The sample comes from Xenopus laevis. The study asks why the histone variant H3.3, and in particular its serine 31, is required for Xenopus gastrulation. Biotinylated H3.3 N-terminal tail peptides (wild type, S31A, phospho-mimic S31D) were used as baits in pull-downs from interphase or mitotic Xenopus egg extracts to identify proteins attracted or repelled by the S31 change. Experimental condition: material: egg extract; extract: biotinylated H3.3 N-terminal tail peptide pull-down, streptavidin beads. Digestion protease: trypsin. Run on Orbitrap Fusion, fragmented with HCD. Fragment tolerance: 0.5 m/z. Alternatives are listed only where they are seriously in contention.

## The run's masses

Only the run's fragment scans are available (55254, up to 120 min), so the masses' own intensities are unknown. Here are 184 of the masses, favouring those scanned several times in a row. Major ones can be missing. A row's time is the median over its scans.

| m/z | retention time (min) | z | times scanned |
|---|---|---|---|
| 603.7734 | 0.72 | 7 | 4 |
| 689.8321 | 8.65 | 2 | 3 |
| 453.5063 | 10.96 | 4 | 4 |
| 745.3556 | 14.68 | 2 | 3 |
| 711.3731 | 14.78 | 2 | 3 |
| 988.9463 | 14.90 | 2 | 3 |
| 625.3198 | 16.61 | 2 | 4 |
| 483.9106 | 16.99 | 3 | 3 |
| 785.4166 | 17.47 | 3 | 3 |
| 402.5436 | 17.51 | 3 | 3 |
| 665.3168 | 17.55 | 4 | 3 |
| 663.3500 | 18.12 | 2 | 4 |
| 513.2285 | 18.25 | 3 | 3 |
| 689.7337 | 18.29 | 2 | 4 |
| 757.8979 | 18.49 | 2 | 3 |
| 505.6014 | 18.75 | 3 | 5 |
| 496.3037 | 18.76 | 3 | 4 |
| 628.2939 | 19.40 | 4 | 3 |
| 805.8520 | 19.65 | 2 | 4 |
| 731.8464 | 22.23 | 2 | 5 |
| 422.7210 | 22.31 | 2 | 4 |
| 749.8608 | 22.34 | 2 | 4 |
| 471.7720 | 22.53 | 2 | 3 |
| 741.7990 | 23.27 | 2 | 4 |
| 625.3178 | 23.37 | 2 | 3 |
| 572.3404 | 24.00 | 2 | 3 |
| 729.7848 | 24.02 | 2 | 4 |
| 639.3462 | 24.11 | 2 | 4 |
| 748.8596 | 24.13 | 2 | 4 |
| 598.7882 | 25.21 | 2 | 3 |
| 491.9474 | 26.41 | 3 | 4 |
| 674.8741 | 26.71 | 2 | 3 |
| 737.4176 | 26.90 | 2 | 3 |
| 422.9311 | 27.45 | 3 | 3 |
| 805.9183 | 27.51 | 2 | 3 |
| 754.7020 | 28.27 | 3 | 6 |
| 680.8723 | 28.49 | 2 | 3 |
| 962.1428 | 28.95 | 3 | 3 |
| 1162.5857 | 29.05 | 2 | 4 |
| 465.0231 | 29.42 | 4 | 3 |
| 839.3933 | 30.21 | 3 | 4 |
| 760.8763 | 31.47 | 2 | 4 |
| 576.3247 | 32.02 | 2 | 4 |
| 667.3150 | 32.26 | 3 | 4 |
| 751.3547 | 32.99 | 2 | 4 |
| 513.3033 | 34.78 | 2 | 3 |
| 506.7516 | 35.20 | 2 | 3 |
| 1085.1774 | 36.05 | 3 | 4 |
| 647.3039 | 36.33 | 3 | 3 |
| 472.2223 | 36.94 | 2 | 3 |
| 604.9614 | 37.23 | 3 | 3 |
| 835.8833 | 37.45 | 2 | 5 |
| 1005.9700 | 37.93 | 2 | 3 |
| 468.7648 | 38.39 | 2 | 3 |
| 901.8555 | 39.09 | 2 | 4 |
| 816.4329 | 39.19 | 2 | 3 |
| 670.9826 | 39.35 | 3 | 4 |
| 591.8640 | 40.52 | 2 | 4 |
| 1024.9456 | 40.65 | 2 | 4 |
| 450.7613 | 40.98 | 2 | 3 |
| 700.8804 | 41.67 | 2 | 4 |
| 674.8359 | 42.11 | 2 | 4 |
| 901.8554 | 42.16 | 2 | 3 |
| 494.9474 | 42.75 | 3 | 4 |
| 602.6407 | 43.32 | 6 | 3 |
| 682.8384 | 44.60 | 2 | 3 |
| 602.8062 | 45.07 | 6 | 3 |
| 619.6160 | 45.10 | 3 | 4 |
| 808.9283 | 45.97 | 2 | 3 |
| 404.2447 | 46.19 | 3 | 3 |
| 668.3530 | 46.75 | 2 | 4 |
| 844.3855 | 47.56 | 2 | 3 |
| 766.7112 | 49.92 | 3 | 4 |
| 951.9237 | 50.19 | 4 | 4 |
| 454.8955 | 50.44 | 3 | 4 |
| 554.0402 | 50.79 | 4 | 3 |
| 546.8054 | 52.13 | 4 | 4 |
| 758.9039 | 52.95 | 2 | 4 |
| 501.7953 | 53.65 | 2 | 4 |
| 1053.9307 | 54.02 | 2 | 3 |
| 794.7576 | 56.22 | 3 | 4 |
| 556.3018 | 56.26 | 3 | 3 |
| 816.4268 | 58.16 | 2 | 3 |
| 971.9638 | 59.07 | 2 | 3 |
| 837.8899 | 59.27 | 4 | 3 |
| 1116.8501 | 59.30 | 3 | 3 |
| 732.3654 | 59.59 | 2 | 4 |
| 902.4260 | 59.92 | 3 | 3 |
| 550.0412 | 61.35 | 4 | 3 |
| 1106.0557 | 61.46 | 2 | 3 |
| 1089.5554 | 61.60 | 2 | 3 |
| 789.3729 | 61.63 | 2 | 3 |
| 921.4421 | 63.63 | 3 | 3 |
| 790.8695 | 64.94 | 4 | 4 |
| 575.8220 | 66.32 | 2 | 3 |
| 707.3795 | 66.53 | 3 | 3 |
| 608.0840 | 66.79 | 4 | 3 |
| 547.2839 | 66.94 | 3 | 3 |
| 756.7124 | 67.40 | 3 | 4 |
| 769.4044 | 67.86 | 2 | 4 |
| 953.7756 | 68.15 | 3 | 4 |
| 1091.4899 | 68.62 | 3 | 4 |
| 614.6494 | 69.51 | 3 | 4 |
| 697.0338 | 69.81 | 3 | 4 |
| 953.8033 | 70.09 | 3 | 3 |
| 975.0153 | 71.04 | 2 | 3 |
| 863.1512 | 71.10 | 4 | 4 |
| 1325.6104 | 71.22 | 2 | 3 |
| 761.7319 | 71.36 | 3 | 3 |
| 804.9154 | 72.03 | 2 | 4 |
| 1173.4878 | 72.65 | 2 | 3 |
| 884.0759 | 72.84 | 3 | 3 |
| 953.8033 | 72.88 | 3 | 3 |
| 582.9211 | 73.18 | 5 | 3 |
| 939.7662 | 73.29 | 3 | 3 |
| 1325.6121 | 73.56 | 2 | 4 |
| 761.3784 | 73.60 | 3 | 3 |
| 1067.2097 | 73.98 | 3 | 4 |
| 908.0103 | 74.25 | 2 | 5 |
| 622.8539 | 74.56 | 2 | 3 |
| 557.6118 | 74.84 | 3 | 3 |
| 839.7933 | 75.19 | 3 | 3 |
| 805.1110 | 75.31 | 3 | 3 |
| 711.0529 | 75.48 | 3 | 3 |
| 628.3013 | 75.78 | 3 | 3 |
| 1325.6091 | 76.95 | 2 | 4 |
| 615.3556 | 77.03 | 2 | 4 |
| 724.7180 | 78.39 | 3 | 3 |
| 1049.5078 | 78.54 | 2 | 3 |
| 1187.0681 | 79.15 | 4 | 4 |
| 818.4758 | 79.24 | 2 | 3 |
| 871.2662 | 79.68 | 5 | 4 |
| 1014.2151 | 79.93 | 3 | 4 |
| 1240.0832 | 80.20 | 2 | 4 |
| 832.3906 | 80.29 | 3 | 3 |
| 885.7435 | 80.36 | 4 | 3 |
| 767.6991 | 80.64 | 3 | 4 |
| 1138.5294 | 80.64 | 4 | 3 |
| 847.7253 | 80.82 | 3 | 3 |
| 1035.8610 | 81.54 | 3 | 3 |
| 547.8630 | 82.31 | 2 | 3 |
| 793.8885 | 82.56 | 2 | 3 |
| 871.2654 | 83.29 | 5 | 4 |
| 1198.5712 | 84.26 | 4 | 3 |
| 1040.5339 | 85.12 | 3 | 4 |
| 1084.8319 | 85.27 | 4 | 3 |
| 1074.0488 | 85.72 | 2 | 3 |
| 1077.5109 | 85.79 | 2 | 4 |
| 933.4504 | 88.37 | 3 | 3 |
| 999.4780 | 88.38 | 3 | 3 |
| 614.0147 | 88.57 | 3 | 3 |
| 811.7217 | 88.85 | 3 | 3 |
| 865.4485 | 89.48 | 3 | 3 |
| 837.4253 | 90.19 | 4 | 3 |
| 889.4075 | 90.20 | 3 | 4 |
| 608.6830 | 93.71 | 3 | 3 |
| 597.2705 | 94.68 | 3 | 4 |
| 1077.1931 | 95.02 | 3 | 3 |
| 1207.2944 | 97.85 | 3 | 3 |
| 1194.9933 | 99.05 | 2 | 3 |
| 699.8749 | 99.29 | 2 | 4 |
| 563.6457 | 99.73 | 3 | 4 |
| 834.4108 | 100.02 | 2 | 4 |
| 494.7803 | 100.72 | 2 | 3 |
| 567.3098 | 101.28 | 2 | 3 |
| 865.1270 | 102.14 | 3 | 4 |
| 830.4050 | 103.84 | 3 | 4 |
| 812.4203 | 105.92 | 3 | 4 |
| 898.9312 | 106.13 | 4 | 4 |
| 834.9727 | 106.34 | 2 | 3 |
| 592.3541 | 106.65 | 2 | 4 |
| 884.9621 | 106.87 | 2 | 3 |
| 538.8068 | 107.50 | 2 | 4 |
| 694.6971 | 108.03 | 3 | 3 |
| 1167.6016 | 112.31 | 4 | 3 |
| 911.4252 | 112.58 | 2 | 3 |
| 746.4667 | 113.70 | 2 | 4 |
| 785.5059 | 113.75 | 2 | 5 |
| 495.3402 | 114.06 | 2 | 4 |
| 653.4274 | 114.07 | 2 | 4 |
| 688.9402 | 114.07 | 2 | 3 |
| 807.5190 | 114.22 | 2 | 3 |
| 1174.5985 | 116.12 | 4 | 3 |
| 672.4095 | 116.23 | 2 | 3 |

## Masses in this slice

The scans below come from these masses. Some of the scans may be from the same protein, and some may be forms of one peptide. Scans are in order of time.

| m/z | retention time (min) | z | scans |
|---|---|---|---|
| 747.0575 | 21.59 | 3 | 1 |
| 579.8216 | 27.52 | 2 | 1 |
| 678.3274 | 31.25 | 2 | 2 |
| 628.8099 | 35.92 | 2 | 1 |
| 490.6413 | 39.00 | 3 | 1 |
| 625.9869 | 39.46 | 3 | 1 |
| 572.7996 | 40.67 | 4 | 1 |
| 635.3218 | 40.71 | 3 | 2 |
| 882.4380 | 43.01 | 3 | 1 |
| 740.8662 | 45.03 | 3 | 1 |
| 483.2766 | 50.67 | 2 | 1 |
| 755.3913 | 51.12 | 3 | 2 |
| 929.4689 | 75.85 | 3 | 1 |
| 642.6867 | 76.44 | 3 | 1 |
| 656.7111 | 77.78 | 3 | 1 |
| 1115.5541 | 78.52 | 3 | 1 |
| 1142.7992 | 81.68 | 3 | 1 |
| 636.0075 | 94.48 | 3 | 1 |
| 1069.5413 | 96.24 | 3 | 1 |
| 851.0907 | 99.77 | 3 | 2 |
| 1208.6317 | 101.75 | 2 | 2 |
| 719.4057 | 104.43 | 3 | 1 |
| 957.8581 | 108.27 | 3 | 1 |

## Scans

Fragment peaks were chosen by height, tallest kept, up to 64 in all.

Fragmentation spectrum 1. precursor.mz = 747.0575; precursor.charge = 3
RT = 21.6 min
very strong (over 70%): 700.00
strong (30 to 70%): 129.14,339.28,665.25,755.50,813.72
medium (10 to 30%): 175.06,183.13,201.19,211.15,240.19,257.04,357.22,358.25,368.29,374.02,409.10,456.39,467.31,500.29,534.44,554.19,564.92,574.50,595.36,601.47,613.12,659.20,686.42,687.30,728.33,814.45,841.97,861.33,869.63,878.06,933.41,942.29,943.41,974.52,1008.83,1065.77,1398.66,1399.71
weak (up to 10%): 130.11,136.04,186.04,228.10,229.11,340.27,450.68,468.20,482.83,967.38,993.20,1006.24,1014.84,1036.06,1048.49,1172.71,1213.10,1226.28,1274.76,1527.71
Candidates, best first:
#1 EVQQQVEPETQEKPLTTVR	near certain
From: protein PRRC2C isoform X1 (prrc2c.L, A0A8J0UXG1)
Fragment assignments:
- 175.06: y1
- 211.15: b2-18
- 229.11: b2
- 257.04: y2-17
- 357.22: b3 or y3-18
- 358.25: y3-17 or y9^3
- 534.44: b9^2
- 613.12: b5
- 686.42: y6
- 687.30: y6+i
- 700.00: y12^2
- 755.50: y13-18^2
- 813.72: y14^2
- 814.45: y7
- 878.06: y15^2
- 942.29: y16^2
- 974.52: b17-18^2
- 1006.24: y17^2
- 1172.71: y10
- 1398.66: y12
- 1399.71: y12+i
- 1527.71: y13

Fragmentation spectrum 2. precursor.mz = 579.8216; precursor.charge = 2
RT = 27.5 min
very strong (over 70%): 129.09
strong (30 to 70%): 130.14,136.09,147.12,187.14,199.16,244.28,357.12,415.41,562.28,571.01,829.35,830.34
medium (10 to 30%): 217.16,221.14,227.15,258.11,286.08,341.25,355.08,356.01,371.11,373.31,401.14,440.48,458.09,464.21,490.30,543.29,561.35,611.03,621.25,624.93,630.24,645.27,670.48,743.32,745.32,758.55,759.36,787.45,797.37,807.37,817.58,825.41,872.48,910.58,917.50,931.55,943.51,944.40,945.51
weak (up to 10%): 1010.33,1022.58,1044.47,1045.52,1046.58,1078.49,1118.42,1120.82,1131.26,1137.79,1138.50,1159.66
Candidates, best first: unknown

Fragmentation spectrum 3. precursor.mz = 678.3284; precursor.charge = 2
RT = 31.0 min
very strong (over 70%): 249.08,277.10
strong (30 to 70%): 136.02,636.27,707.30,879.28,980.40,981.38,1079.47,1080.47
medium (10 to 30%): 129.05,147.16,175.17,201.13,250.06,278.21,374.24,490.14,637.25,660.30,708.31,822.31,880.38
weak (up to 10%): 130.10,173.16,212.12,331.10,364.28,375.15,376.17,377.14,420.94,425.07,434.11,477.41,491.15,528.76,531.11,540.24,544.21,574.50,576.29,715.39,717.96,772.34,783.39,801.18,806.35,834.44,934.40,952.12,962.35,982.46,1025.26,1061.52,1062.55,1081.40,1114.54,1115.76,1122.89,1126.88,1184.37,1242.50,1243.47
Candidates, best first:
#1 LYVTGDAPNYDK	near certain
From: Glutathione S-transferase (gstm1.S, Q7SZ23)
Fragment assignments:
- 129.05: y1-18
- 136.02: imm Y
- 147.16: y1
- 249.08: a2
- 277.10: b2
- 376.17: b3
- 425.07: y3
- 540.24: y10^2
- 636.27: y5
- 637.25: y5+i
- 707.30: y6
- 708.31: y6+i
- 822.31: y7
- 879.28: y8
- 880.38: y8+i
- 962.35: y9-18
- 980.40: y9
- 981.38: y9+i
- 1061.52: y10-18
- 1079.47: y10
- 1242.50: y11
- 1243.47: y11+i

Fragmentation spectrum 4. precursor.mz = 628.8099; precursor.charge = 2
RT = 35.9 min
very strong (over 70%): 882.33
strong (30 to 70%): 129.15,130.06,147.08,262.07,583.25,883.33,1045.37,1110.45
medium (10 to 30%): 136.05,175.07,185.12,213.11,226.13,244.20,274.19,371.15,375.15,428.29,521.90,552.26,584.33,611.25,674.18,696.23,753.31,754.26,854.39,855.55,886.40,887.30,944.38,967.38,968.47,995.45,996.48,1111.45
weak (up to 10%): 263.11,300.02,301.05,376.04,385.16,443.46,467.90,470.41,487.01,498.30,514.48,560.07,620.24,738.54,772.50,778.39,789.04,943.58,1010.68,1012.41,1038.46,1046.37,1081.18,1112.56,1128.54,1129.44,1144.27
Candidates, best first:
#1 [Acetyl]-GDRPDLGEIDK	near certain
From: Uncharacterized protein (XELAEV_18006146mg, A0A974E0K3)
Fragment assignments:
- 129.15: y1-18
- 147.08: y1
- 262.07: y2
- 371.15: b3
- 375.15: y3
- 498.30: b9^2
- 521.90: y9^2
- 583.25: b5
- 584.33: b5+i
- 674.18: y6
- 696.23: b6
- 753.31: b7
- 754.26: b7+i
- 854.39: a8
- 882.33: b8
- 883.33: b8+i
- 886.40: y8
- 995.45: b9
- 996.48: b9+i
- 1110.45: b10
- 1111.45: b10+i

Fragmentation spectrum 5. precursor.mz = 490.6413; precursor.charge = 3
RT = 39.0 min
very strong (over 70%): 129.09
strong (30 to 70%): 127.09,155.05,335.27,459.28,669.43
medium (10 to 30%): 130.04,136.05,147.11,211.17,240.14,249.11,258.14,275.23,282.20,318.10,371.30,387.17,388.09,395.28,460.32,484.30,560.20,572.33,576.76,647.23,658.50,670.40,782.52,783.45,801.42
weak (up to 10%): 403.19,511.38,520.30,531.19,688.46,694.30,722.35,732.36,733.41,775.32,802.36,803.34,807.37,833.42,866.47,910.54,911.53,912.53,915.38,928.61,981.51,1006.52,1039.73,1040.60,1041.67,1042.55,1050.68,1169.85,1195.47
Candidates, best first:
#1 GPYLEKLPIALKK	near certain
From: Glutathione S-transferase (gstm1.S, Q7SZ23)
Fragment assignments:
- 127.09: a2
- 129.09: y1-18
- 136.05: imm Y
- 147.11: y1
- 155.05: b2
- 258.14: y2-17
- 275.23: y2
- 318.10: b3
- 335.27: y6^2
- 371.30: y3-17
- 403.19: a4
- 459.28: y4
- 460.32: y4+i
- 511.38: y9-18^2
- 520.30: y9^2
- 560.20: b5
- 572.33: y5
- 576.76: y10^2
- 658.50: y11^2
- 669.43: y6
- 670.40: y6+i
- 688.46: b6
- 782.52: y7
- 801.42: b7
- 802.36: b7+i
- 910.54: y8
- 911.53: y8+i
- 1039.73: y9
- 1040.60: y9+i

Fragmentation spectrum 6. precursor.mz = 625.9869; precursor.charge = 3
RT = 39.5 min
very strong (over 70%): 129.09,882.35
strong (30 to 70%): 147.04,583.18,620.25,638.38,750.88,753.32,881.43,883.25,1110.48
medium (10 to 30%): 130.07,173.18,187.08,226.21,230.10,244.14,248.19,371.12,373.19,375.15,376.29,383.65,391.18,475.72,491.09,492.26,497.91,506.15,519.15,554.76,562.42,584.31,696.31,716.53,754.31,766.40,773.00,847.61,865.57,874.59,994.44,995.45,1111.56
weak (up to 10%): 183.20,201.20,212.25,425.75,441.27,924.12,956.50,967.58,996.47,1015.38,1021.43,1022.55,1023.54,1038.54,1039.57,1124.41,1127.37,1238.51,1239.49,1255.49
Against scan 4, the neutral mass is about 619.33 Da heavier. Recurring here: that scan's b3, b5, b6, b8, b9, b10 and y1. Shifted by that mass: that scan's y2 to 881.43 (y7 here), y3 to 994.44 (y8 here).
Candidates, best first:
#1 [Acetyl]-GDRPDLGEIDKFDKTK	near certain
From: a variant or close relative of Uncharacterized protein (XELAEV_18006146mg, A0A974E0K3)
Fragment assignments:
- 129.09: y1-18
- 147.04: y1
- 187.08: a2
- 230.10: y2-18
- 248.19: y2
- 371.12: b3
- 376.29: y3
- 383.65: y6^2
- 441.27: y7^2
- 497.91: y8^2
- 554.76: y14^3
- 562.42: y9^2
- 583.18: b5
- 584.31: b5+i
- 638.38: y5
- 696.31: b6
- 750.88: b13^2
- 753.32: b7 or y13^2
- 766.40: y6
- 865.57: b15^2
- 881.43: y7
- 882.35: b8
- 883.25: b8+i
- 994.44: y8
- 995.45: b9
- 996.47: b9+i
- 1110.48: b10
- 1111.56: b10+i
- 1238.51: b11
- 1239.49: b11+i

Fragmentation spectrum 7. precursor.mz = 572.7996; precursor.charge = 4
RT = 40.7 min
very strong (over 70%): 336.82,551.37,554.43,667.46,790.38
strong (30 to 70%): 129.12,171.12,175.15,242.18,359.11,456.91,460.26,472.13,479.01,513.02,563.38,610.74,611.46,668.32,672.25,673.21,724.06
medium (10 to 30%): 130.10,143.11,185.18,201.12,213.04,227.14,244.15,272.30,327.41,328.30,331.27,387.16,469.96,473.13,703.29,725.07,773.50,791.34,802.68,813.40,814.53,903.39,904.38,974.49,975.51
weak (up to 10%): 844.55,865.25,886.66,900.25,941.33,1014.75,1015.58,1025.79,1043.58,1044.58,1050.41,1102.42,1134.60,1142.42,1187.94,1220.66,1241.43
Candidates, best first:
#1 AAFHQAASEHGLIIVAPDTSPR	near certain
From: S-formylglutathione hydrolase (esd.S, A0A1L8H9J8)
Fragment assignments:
- 143.11: b2
- 175.15: y1
- 272.30: y2
- 336.82: y6^2
- 359.11: y3
- 460.26: y4
- 554.43: b11^2
- 610.74: b12^2
- 667.46: b13^2
- 672.25: y6
- 724.06: b14^2
- 773.50: b15^2
- 1050.41: b10

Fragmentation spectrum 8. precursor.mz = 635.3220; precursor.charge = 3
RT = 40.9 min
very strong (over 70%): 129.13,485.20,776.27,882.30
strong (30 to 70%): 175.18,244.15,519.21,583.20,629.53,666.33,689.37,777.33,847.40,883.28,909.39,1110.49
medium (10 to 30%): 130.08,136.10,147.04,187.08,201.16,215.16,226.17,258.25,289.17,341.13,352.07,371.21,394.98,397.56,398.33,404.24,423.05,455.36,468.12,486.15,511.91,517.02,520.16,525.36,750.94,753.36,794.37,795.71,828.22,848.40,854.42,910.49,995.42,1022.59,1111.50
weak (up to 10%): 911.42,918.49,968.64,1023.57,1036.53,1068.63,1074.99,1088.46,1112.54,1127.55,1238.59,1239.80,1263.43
Against scan 4, the neutral mass is about 647.34 Da heavier. Recurring here: scan 4's b3, b5, b7, b8, b9 and b10. Shifted by that mass: that scan's y1 to 794.37 (y6 here), y2 to 909.39 (y7 here), y3 to 1022.59 (y8 here).
Candidates, best first:
#1 [Acetyl]-GDRPDLGEIDKFDKTR	near certain
From: Uncharacterized protein (XELAEV_18006146mg, A0A974E0K3)
Fragment assignments:
- 175.18: y1
- 187.08: a2
- 215.16: b2
- 371.21: b3
- 404.24: y3
- 455.36: y7^2
- 468.12: b4
- 511.91: y8^2
- 519.21: y4
- 520.16: y4+i
- 583.20: b5
- 629.53: precursor-18^3
- 666.33: y5
- 750.94: b13^2
- 753.36: b7
- 794.37: y6
- 882.30: b8
- 883.28: b8+i
- 909.39: y7
- 910.49: y7+i
- 995.42: b9
- 1022.59: y8
- 1023.57: y8+i
- 1110.49: b10
- 1111.50: b10+i
- 1238.59: b11

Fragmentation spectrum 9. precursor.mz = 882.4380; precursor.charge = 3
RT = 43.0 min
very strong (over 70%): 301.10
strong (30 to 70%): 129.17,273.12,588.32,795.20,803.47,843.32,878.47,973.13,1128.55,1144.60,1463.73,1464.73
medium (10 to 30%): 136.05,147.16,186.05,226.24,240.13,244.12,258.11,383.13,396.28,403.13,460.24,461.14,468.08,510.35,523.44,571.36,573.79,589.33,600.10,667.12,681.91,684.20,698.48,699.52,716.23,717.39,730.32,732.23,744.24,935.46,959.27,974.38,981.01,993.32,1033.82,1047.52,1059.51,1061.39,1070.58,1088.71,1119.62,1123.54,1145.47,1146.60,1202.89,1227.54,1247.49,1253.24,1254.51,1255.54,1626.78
Candidates, best first:
#1 STGHLSFITDSVQQGNGSLQQGQQK	near certain
From: C2H2-type domain-containing protein (sp1.S, A0A974HWH2)
Fragment assignments:
- 129.17: y1-18
- 147.16: y1
- 258.11: y2-17
- 383.13: b4
- 403.13: y3
- 460.24: y4
- 571.36: y5-17
- 573.79: b11^2
- 588.32: y5
- 589.33: y5+i
- 716.23: y6
- 730.32: b7
- 843.32: b8
- 1059.51: b10
- 1070.58: y10-17
- 1128.55: b11-18
- 1144.60: y11
- 1145.47: y11+i

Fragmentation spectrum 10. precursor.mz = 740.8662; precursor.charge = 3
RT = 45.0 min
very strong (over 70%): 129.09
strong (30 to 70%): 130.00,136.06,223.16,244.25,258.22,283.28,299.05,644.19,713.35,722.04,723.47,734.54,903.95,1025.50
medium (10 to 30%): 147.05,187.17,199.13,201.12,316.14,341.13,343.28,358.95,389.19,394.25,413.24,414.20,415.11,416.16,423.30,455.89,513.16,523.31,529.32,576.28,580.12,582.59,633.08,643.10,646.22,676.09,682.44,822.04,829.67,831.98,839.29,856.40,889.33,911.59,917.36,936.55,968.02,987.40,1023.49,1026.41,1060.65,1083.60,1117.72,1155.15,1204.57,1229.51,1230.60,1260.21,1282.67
Candidates, best first: none found

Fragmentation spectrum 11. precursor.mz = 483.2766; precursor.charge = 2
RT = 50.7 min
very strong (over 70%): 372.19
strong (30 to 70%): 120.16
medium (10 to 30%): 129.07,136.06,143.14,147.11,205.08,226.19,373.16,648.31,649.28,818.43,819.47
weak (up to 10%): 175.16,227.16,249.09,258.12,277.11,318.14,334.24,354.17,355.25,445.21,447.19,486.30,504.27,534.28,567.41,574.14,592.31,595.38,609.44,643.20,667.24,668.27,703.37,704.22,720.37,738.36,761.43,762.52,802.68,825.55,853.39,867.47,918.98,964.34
Candidates, best first:
#1 FGIYLPQK	near certain
From: S-formylglutathione hydrolase (esd.S, A0A1L8H9J8)
Fragment assignments:
- 129.07: y1-18
- 136.06: imm Y
- 147.11: y1
- 205.08: b2
- 258.12: y2-17
- 318.14: b3
- 354.17: y3-18
- 372.19: y3
- 373.16: y3+i
- 648.31: y5
- 761.43: y6
- 818.43: y7

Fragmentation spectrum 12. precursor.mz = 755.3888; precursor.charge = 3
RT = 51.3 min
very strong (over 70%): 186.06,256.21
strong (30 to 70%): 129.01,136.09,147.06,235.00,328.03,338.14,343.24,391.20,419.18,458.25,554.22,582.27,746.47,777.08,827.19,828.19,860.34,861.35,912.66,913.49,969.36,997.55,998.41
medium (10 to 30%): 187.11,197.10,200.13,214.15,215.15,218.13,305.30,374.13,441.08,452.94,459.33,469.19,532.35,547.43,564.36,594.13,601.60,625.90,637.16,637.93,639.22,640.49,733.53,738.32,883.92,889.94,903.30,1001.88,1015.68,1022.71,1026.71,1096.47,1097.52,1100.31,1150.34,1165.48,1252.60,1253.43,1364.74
Candidates, best first:
#1 NVNLGLTGNEGVVHPSLEESAK	near certain
From: Complex I assembly factor ACAD9, mitochondrial (acad9.S, Q6DDF2)
Fragment assignments:
- 129.01: y1-18
- 147.06: y1
- 186.06: a2
- 197.10: b2-17
- 200.13: y2-18
- 214.15: b2
- 218.13: y2
- 305.30: y3
- 328.03: b3
- 441.08: b4
- 777.08: y15^2
- 827.19: y16^2
- 860.34: y8
- 861.35: y8+i
- 883.92: y17^2
- 912.66: y18^2
- 969.36: y19^2
- 997.55: y9
- 998.41: y9+i
- 1096.47: y10
- 1097.52: y10+i
- 1252.60: y12
- 1253.43: y12+i

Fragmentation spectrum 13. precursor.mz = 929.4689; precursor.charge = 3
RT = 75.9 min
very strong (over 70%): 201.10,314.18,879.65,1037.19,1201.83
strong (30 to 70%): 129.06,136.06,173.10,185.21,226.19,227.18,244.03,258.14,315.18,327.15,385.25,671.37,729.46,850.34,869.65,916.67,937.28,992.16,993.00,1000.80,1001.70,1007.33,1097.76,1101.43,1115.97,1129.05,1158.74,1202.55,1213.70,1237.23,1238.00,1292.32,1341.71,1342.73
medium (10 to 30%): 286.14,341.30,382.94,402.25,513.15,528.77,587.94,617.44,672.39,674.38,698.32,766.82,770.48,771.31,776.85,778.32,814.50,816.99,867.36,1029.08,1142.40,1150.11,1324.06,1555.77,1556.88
Candidates, best first:
#1 AELASNEAQDCVTIEDVEVVSLRAPK	near certain
From: Kinesin-like protein (XB5953084.L, A0A8J0VK45)
Fragment assignments:
- 129.06: y1-18
- 173.10: a2
- 201.10: b2
- 226.19: y2-18
- 244.03: y2
- 286.14: a3
- 314.18: b3
- 315.18: y3
- 385.25: b4
- 671.37: y6
- 698.32: b7-17
- 770.48: y7
- 778.32: y14^2
- 869.65: y8
- 879.65: y16^2
- 937.28: y17^2
- 1000.80: y18^2
- 1097.76: y10
- 1101.43: y20^2
- 1158.74: b22^2
- 1201.83: y22^2
- 1237.23: y23^2
- 1341.71: y12
- 1342.73: y12+i
- 1555.77: y14

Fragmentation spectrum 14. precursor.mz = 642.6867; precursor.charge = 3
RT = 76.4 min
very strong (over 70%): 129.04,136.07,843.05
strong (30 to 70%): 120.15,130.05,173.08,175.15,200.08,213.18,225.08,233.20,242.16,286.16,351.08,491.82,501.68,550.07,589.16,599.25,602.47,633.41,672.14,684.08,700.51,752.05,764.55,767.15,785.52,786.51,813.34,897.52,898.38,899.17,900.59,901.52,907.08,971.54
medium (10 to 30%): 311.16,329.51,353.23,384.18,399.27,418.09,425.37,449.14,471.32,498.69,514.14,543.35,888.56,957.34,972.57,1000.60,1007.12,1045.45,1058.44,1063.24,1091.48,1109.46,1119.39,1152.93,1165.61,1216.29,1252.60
Candidates, best first:
#1 IQDGLFSGHASEALVLLR	near certain
From: Protein timeless homolog isoform X1 (timeless.L, A0A8J1M9S8)
Fragment assignments:
- 120.15: imm F
- 175.15: y1
- 242.16: b2
- 384.18: y3-17
- 514.14: b10^2
- 700.51: y13^2
- 785.52: y15^2
- 813.34: y7
- 843.05: y16^2
- 900.59: y8
- 907.08: y17^2
- 971.54: y9
- 972.57: y9+i
- 1165.61: y11
- 1252.60: y12

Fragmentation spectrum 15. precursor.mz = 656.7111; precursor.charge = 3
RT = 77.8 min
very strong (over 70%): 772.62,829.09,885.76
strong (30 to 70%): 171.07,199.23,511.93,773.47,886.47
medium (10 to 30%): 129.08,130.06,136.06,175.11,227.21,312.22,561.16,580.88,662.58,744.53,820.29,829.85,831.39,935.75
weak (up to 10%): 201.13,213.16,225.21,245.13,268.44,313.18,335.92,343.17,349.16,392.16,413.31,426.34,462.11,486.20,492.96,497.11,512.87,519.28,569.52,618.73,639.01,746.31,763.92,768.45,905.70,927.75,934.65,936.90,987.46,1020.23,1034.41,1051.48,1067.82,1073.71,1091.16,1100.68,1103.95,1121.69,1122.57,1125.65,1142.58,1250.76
Candidates, best first:
#1 VVILGYWDIRGLAHSIR	near certain
From: Glutathione S-transferase (gstm1.S, Q7SZ23)
Fragment assignments:
- 136.06: imm Y
- 171.07: a2
- 175.11: y1
- 199.23: b2
- 213.16: b4^2
- 312.22: b3
- 511.93: y9^2
- 561.16: b15^3 or y10-17^2
- 569.52: y10^2
- 662.58: y11^2
- 772.62: y13^2
- 820.29: y14-18^2 or y14-17^2
- 829.09: y14^2
- 831.39: b7
- 885.76: y15^2

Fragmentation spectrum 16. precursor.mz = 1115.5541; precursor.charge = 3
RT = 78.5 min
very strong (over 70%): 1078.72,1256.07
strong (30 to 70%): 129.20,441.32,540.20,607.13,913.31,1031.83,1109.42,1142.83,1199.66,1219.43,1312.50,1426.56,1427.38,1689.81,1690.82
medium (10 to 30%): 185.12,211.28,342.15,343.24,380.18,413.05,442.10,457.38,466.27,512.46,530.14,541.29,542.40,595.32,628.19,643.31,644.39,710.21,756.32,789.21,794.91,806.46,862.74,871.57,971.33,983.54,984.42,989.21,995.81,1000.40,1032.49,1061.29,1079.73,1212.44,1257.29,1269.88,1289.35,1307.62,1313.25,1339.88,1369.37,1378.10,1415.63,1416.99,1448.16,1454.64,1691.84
Candidates, best first: no reliable match

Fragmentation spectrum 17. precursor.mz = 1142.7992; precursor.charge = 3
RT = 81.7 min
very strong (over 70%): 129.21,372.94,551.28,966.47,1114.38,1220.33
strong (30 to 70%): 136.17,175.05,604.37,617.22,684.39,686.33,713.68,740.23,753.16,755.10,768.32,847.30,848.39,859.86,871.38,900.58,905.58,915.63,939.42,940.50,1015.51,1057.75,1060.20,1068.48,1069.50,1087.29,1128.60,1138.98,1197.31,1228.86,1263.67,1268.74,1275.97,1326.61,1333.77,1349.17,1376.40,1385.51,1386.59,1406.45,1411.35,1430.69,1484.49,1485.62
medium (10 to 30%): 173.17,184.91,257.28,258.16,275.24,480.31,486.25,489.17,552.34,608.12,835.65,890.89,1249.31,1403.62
Candidates, best first:
#1 [Acetyl]-TEWGDHFVNQEVEDDEEQEEGESDASAFR	very likely
From: DNA helicase (xrcc6.L, Q6AZR6)
Fragment assignments:
- 175.05: y1
- 480.31: y4
- 551.28: y5
- 552.34: y5+i
- 753.16: y7
- 768.32: b6
- 939.42: y9
- 1068.48: y10
- 1128.60: b9
- 1197.31: y11
- 1385.51: b11
- 1386.59: b11+i
- 1484.49: y26^2 or b12

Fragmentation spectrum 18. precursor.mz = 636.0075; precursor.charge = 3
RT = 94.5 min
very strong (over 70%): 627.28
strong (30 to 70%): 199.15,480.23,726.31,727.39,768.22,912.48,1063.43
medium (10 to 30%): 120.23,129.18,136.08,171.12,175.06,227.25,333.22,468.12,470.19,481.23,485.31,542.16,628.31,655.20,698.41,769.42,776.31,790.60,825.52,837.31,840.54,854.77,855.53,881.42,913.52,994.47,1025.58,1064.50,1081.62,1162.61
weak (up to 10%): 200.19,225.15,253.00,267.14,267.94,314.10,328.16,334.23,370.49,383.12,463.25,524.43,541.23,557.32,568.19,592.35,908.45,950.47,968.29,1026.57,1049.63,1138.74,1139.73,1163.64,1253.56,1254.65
Candidates, best first:
#1 IISSDHDLLSVVFFGTR	near certain
From: DNA helicase (xrcc6.L, Q6AZR6)
Fragment assignments:
- 175.06: y1
- 199.15: a2
- 227.25: b2
- 314.10: b3 or y5^2
- 333.22: y3
- 383.12: b4-18
- 463.25: y4-17
- 480.23: y4
- 481.23: y4+i
- 541.23: b10^2
- 627.28: y5
- 628.31: y5+i
- 726.31: y6
- 727.39: y6+i
- 768.22: b7
- 769.42: b7+i
- 825.52: y7
- 840.54: y15^2
- 881.42: b8
- 912.48: y8
- 913.52: y8+i
- 994.47: b9
- 1025.58: y9
- 1026.57: y9+i
- 1081.62: b10
- 1138.74: y10
- 1139.73: y10+i
- 1162.61: b11-18
- 1163.64: b11-18+i
- 1253.56: y11
- 1254.65: y11+i

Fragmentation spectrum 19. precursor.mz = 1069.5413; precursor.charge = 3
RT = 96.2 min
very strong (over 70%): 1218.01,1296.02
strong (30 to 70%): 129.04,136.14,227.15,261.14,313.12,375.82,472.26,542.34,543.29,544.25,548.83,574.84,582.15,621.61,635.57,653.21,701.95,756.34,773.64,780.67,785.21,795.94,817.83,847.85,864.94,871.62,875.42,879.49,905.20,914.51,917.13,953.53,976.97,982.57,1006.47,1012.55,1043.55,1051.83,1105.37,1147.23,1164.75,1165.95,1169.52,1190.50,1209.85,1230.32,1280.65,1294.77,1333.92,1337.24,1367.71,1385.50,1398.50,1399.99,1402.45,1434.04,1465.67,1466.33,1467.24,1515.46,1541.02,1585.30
Candidates, best first:
#1 KDEVFPYPEISKEELEEINQFVAPVEK	near certain
From: Complex I assembly factor ACAD9, mitochondrial (acad9.S, Q6DDF2)
Fragment assignments:
- 129.04: y1-18
- 136.14: imm Y
- 472.26: y4 or b4
- 543.29: y5
- 879.49: b7
- 1051.83: y18^2
- 1105.37: b9
- 1164.75: y20^2
- 1209.85: b20^2
- 1294.77: y22^2
- 1402.45: y12
- 1466.33: b25^2

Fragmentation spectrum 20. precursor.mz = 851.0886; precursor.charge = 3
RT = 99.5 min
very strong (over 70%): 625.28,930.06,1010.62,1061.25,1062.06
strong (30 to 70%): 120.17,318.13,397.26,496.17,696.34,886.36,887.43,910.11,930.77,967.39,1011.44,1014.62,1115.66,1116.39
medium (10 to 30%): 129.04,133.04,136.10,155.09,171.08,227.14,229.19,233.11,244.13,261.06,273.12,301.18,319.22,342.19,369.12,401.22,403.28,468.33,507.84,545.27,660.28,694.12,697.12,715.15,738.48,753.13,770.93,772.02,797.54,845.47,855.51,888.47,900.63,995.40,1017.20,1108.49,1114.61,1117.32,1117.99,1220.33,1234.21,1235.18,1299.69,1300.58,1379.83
Candidates, best first:
#1 LGFLTSDQFDQWVKPEDMLGPK	near certain
From: Fumarate hydratase, mitochondrial (LOC108705582, A0A8J1KT42)
Fragment assignments:
- 120.17: imm F
- 129.04: y1-18
- 171.08: b2
- 227.14: y2-17
- 244.13: y2
- 273.12: y5^2
- 301.18: y3
- 318.13: b3
- 403.28: a4
- 507.84: y9^2
- 545.27: y5
- 660.28: y6
- 772.02: y13^2
- 886.36: y8
- 900.63: y15-18^2
- 967.39: y16^2
- 1010.62: y17^2
- 1014.62: y9
- 1061.25: y18^2
- 1299.69: y11
- 1300.58: y11+i

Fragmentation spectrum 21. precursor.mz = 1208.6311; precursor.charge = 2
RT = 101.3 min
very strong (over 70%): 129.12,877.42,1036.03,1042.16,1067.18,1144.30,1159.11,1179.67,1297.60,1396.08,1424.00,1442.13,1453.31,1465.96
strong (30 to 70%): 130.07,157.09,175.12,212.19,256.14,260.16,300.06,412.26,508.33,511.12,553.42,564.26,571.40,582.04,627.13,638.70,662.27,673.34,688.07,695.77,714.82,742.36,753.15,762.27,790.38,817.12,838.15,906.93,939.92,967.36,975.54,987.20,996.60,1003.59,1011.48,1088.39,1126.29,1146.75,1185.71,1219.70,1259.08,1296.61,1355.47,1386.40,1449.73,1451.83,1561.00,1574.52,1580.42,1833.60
Candidates, best first: no confident match

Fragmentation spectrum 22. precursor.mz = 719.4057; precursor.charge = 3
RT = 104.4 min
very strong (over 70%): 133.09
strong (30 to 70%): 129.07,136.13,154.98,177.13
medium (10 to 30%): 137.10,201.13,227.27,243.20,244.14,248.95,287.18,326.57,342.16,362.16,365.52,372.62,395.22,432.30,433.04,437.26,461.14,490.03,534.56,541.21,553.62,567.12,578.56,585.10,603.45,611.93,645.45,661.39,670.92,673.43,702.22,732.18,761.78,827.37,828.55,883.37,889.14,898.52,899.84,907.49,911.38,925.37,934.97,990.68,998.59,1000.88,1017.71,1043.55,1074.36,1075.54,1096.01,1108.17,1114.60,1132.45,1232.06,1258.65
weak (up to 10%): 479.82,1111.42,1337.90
Candidates, best first: unassigned

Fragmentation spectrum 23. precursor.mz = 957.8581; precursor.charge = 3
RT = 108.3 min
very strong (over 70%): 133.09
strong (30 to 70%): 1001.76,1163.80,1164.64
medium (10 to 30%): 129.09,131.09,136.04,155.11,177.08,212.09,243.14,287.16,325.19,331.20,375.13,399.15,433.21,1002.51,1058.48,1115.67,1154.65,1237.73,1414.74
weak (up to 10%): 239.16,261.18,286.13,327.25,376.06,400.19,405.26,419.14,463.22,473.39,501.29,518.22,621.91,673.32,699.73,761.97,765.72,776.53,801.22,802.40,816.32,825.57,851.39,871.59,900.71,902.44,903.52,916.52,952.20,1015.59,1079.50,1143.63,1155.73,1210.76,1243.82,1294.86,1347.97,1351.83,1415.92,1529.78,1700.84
Candidates, best first:
#1 LGLDFPNLPYLVDGDVKLTQSNAILR	near certain
From: Glutathione S-transferase (gstm1.S, Q7SZ23)
Fragment assignments:
- 136.04: imm Y
- 399.15: b4
- 518.22: a5
- 621.91: y11^2
- 673.32: y6
- 765.72: y14^2
- 801.22: y7
- 871.59: y16^2
- 902.44: y8
- 952.20: precursor-18^3
- 1001.76: y18^2
- 1015.59: y9
- 1058.48: y19^2
- 1154.65: y21-18^2
- 1163.80: y21^2
- 1243.82: b11
- 1294.86: y23^2
- 1414.74: y13
- 1415.92: y13+i
- 1529.78: y14

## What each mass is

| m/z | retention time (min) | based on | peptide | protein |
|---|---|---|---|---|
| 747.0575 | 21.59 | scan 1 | EVQQQVEPETQEKPLTTVR | prrc2c.L |
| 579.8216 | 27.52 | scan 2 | unknown | - |
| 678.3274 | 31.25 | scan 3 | LYVTGDAPNYDK | gstm1.S |
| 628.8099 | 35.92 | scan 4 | [Acetyl]-GDRPDLGEIDK | Uncharacterized protein (A0A974E0K3) |
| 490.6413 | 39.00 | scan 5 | GPYLEKLPIALKK | gstm1.S |
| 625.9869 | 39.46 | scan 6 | [Acetyl]-GDRPDLGEIDKFDKTK | a variant or close relative of Uncharacterized protein (A0A974E0K3) |
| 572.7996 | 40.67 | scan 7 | AAFHQAASEHGLIIVAPDTSPR | esd.S |
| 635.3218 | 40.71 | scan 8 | [Acetyl]-GDRPDLGEIDKFDKTR | Uncharacterized protein (A0A974E0K3) |
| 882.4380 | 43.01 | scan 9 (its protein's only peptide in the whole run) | STGHLSFITDSVQQGNGSLQQGQQK | sp1.S (rests on one peptide) |
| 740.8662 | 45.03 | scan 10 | unknown | - |
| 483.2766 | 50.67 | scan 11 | FGIYLPQK | esd.S |
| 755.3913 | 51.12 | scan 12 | NVNLGLTGNEGVVHPSLEESAK | acad9.S |
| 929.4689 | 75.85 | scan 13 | AELASNEAQDCVTIEDVEVVSLRAPK | Kinesin-like protein (A0A8J0VK45) |
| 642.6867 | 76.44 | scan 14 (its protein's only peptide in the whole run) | IQDGLFSGHASEALVLLR | timeless.L (rests on one peptide) |
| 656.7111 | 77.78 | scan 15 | VVILGYWDIRGLAHSIR | gstm1.S |
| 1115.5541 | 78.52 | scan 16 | unknown | - |
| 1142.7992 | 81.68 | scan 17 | [Acetyl]-TEWGDHFVNQEVEDDEEQEEGESDASAFR | xrcc6.L |
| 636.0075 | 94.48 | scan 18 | IISSDHDLLSVVFFGTR | xrcc6.L |
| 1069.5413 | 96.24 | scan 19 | KDEVFPYPEISKEELEEINQFVAPVEK | acad9.S |
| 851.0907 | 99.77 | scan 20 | LGFLTSDQFDQWVKPEDMLGPK | Fumarate hydratase, mitochondrial (A0A8J1KT42) |
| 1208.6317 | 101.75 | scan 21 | unknown | - |
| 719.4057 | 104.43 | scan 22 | unknown | - |
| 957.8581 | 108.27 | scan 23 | LGLDFPNLPYLVDGDVKLTQSNAILR | gstm1.S |

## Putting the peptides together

- Scans 3, 5, 15 and 23: 4 peptides of Glutathione S-transferase (gstm1.S, Q7SZ23). These scans cover residues 2-18, 32-43, 53-78 and 125-137 of its 219 residues.
- Scans 4, 6 and 8: 3 peptides of Uncharacterized protein (XELAEV_18006146mg, A0A974E0K3) or of its close relatives.
- Scans 7 and 11: 2 peptides of S-formylglutathione hydrolase (esd.S, A0A1L8H9J8). These scans cover residues 32-39 and 65-86 of its 282 residues.
- Scans 12 and 19: 2 peptides of Complex I assembly factor ACAD9, mitochondrial (acad9.S, Q6DDF2). These scans cover residues 51-77 and 479-500 of its 622 residues.
- Scans 17 and 18: 2 peptides of DNA helicase (xrcc6.L, Q6AZR6). These scans cover residues 2-30 and 73-89 of its 611 residues.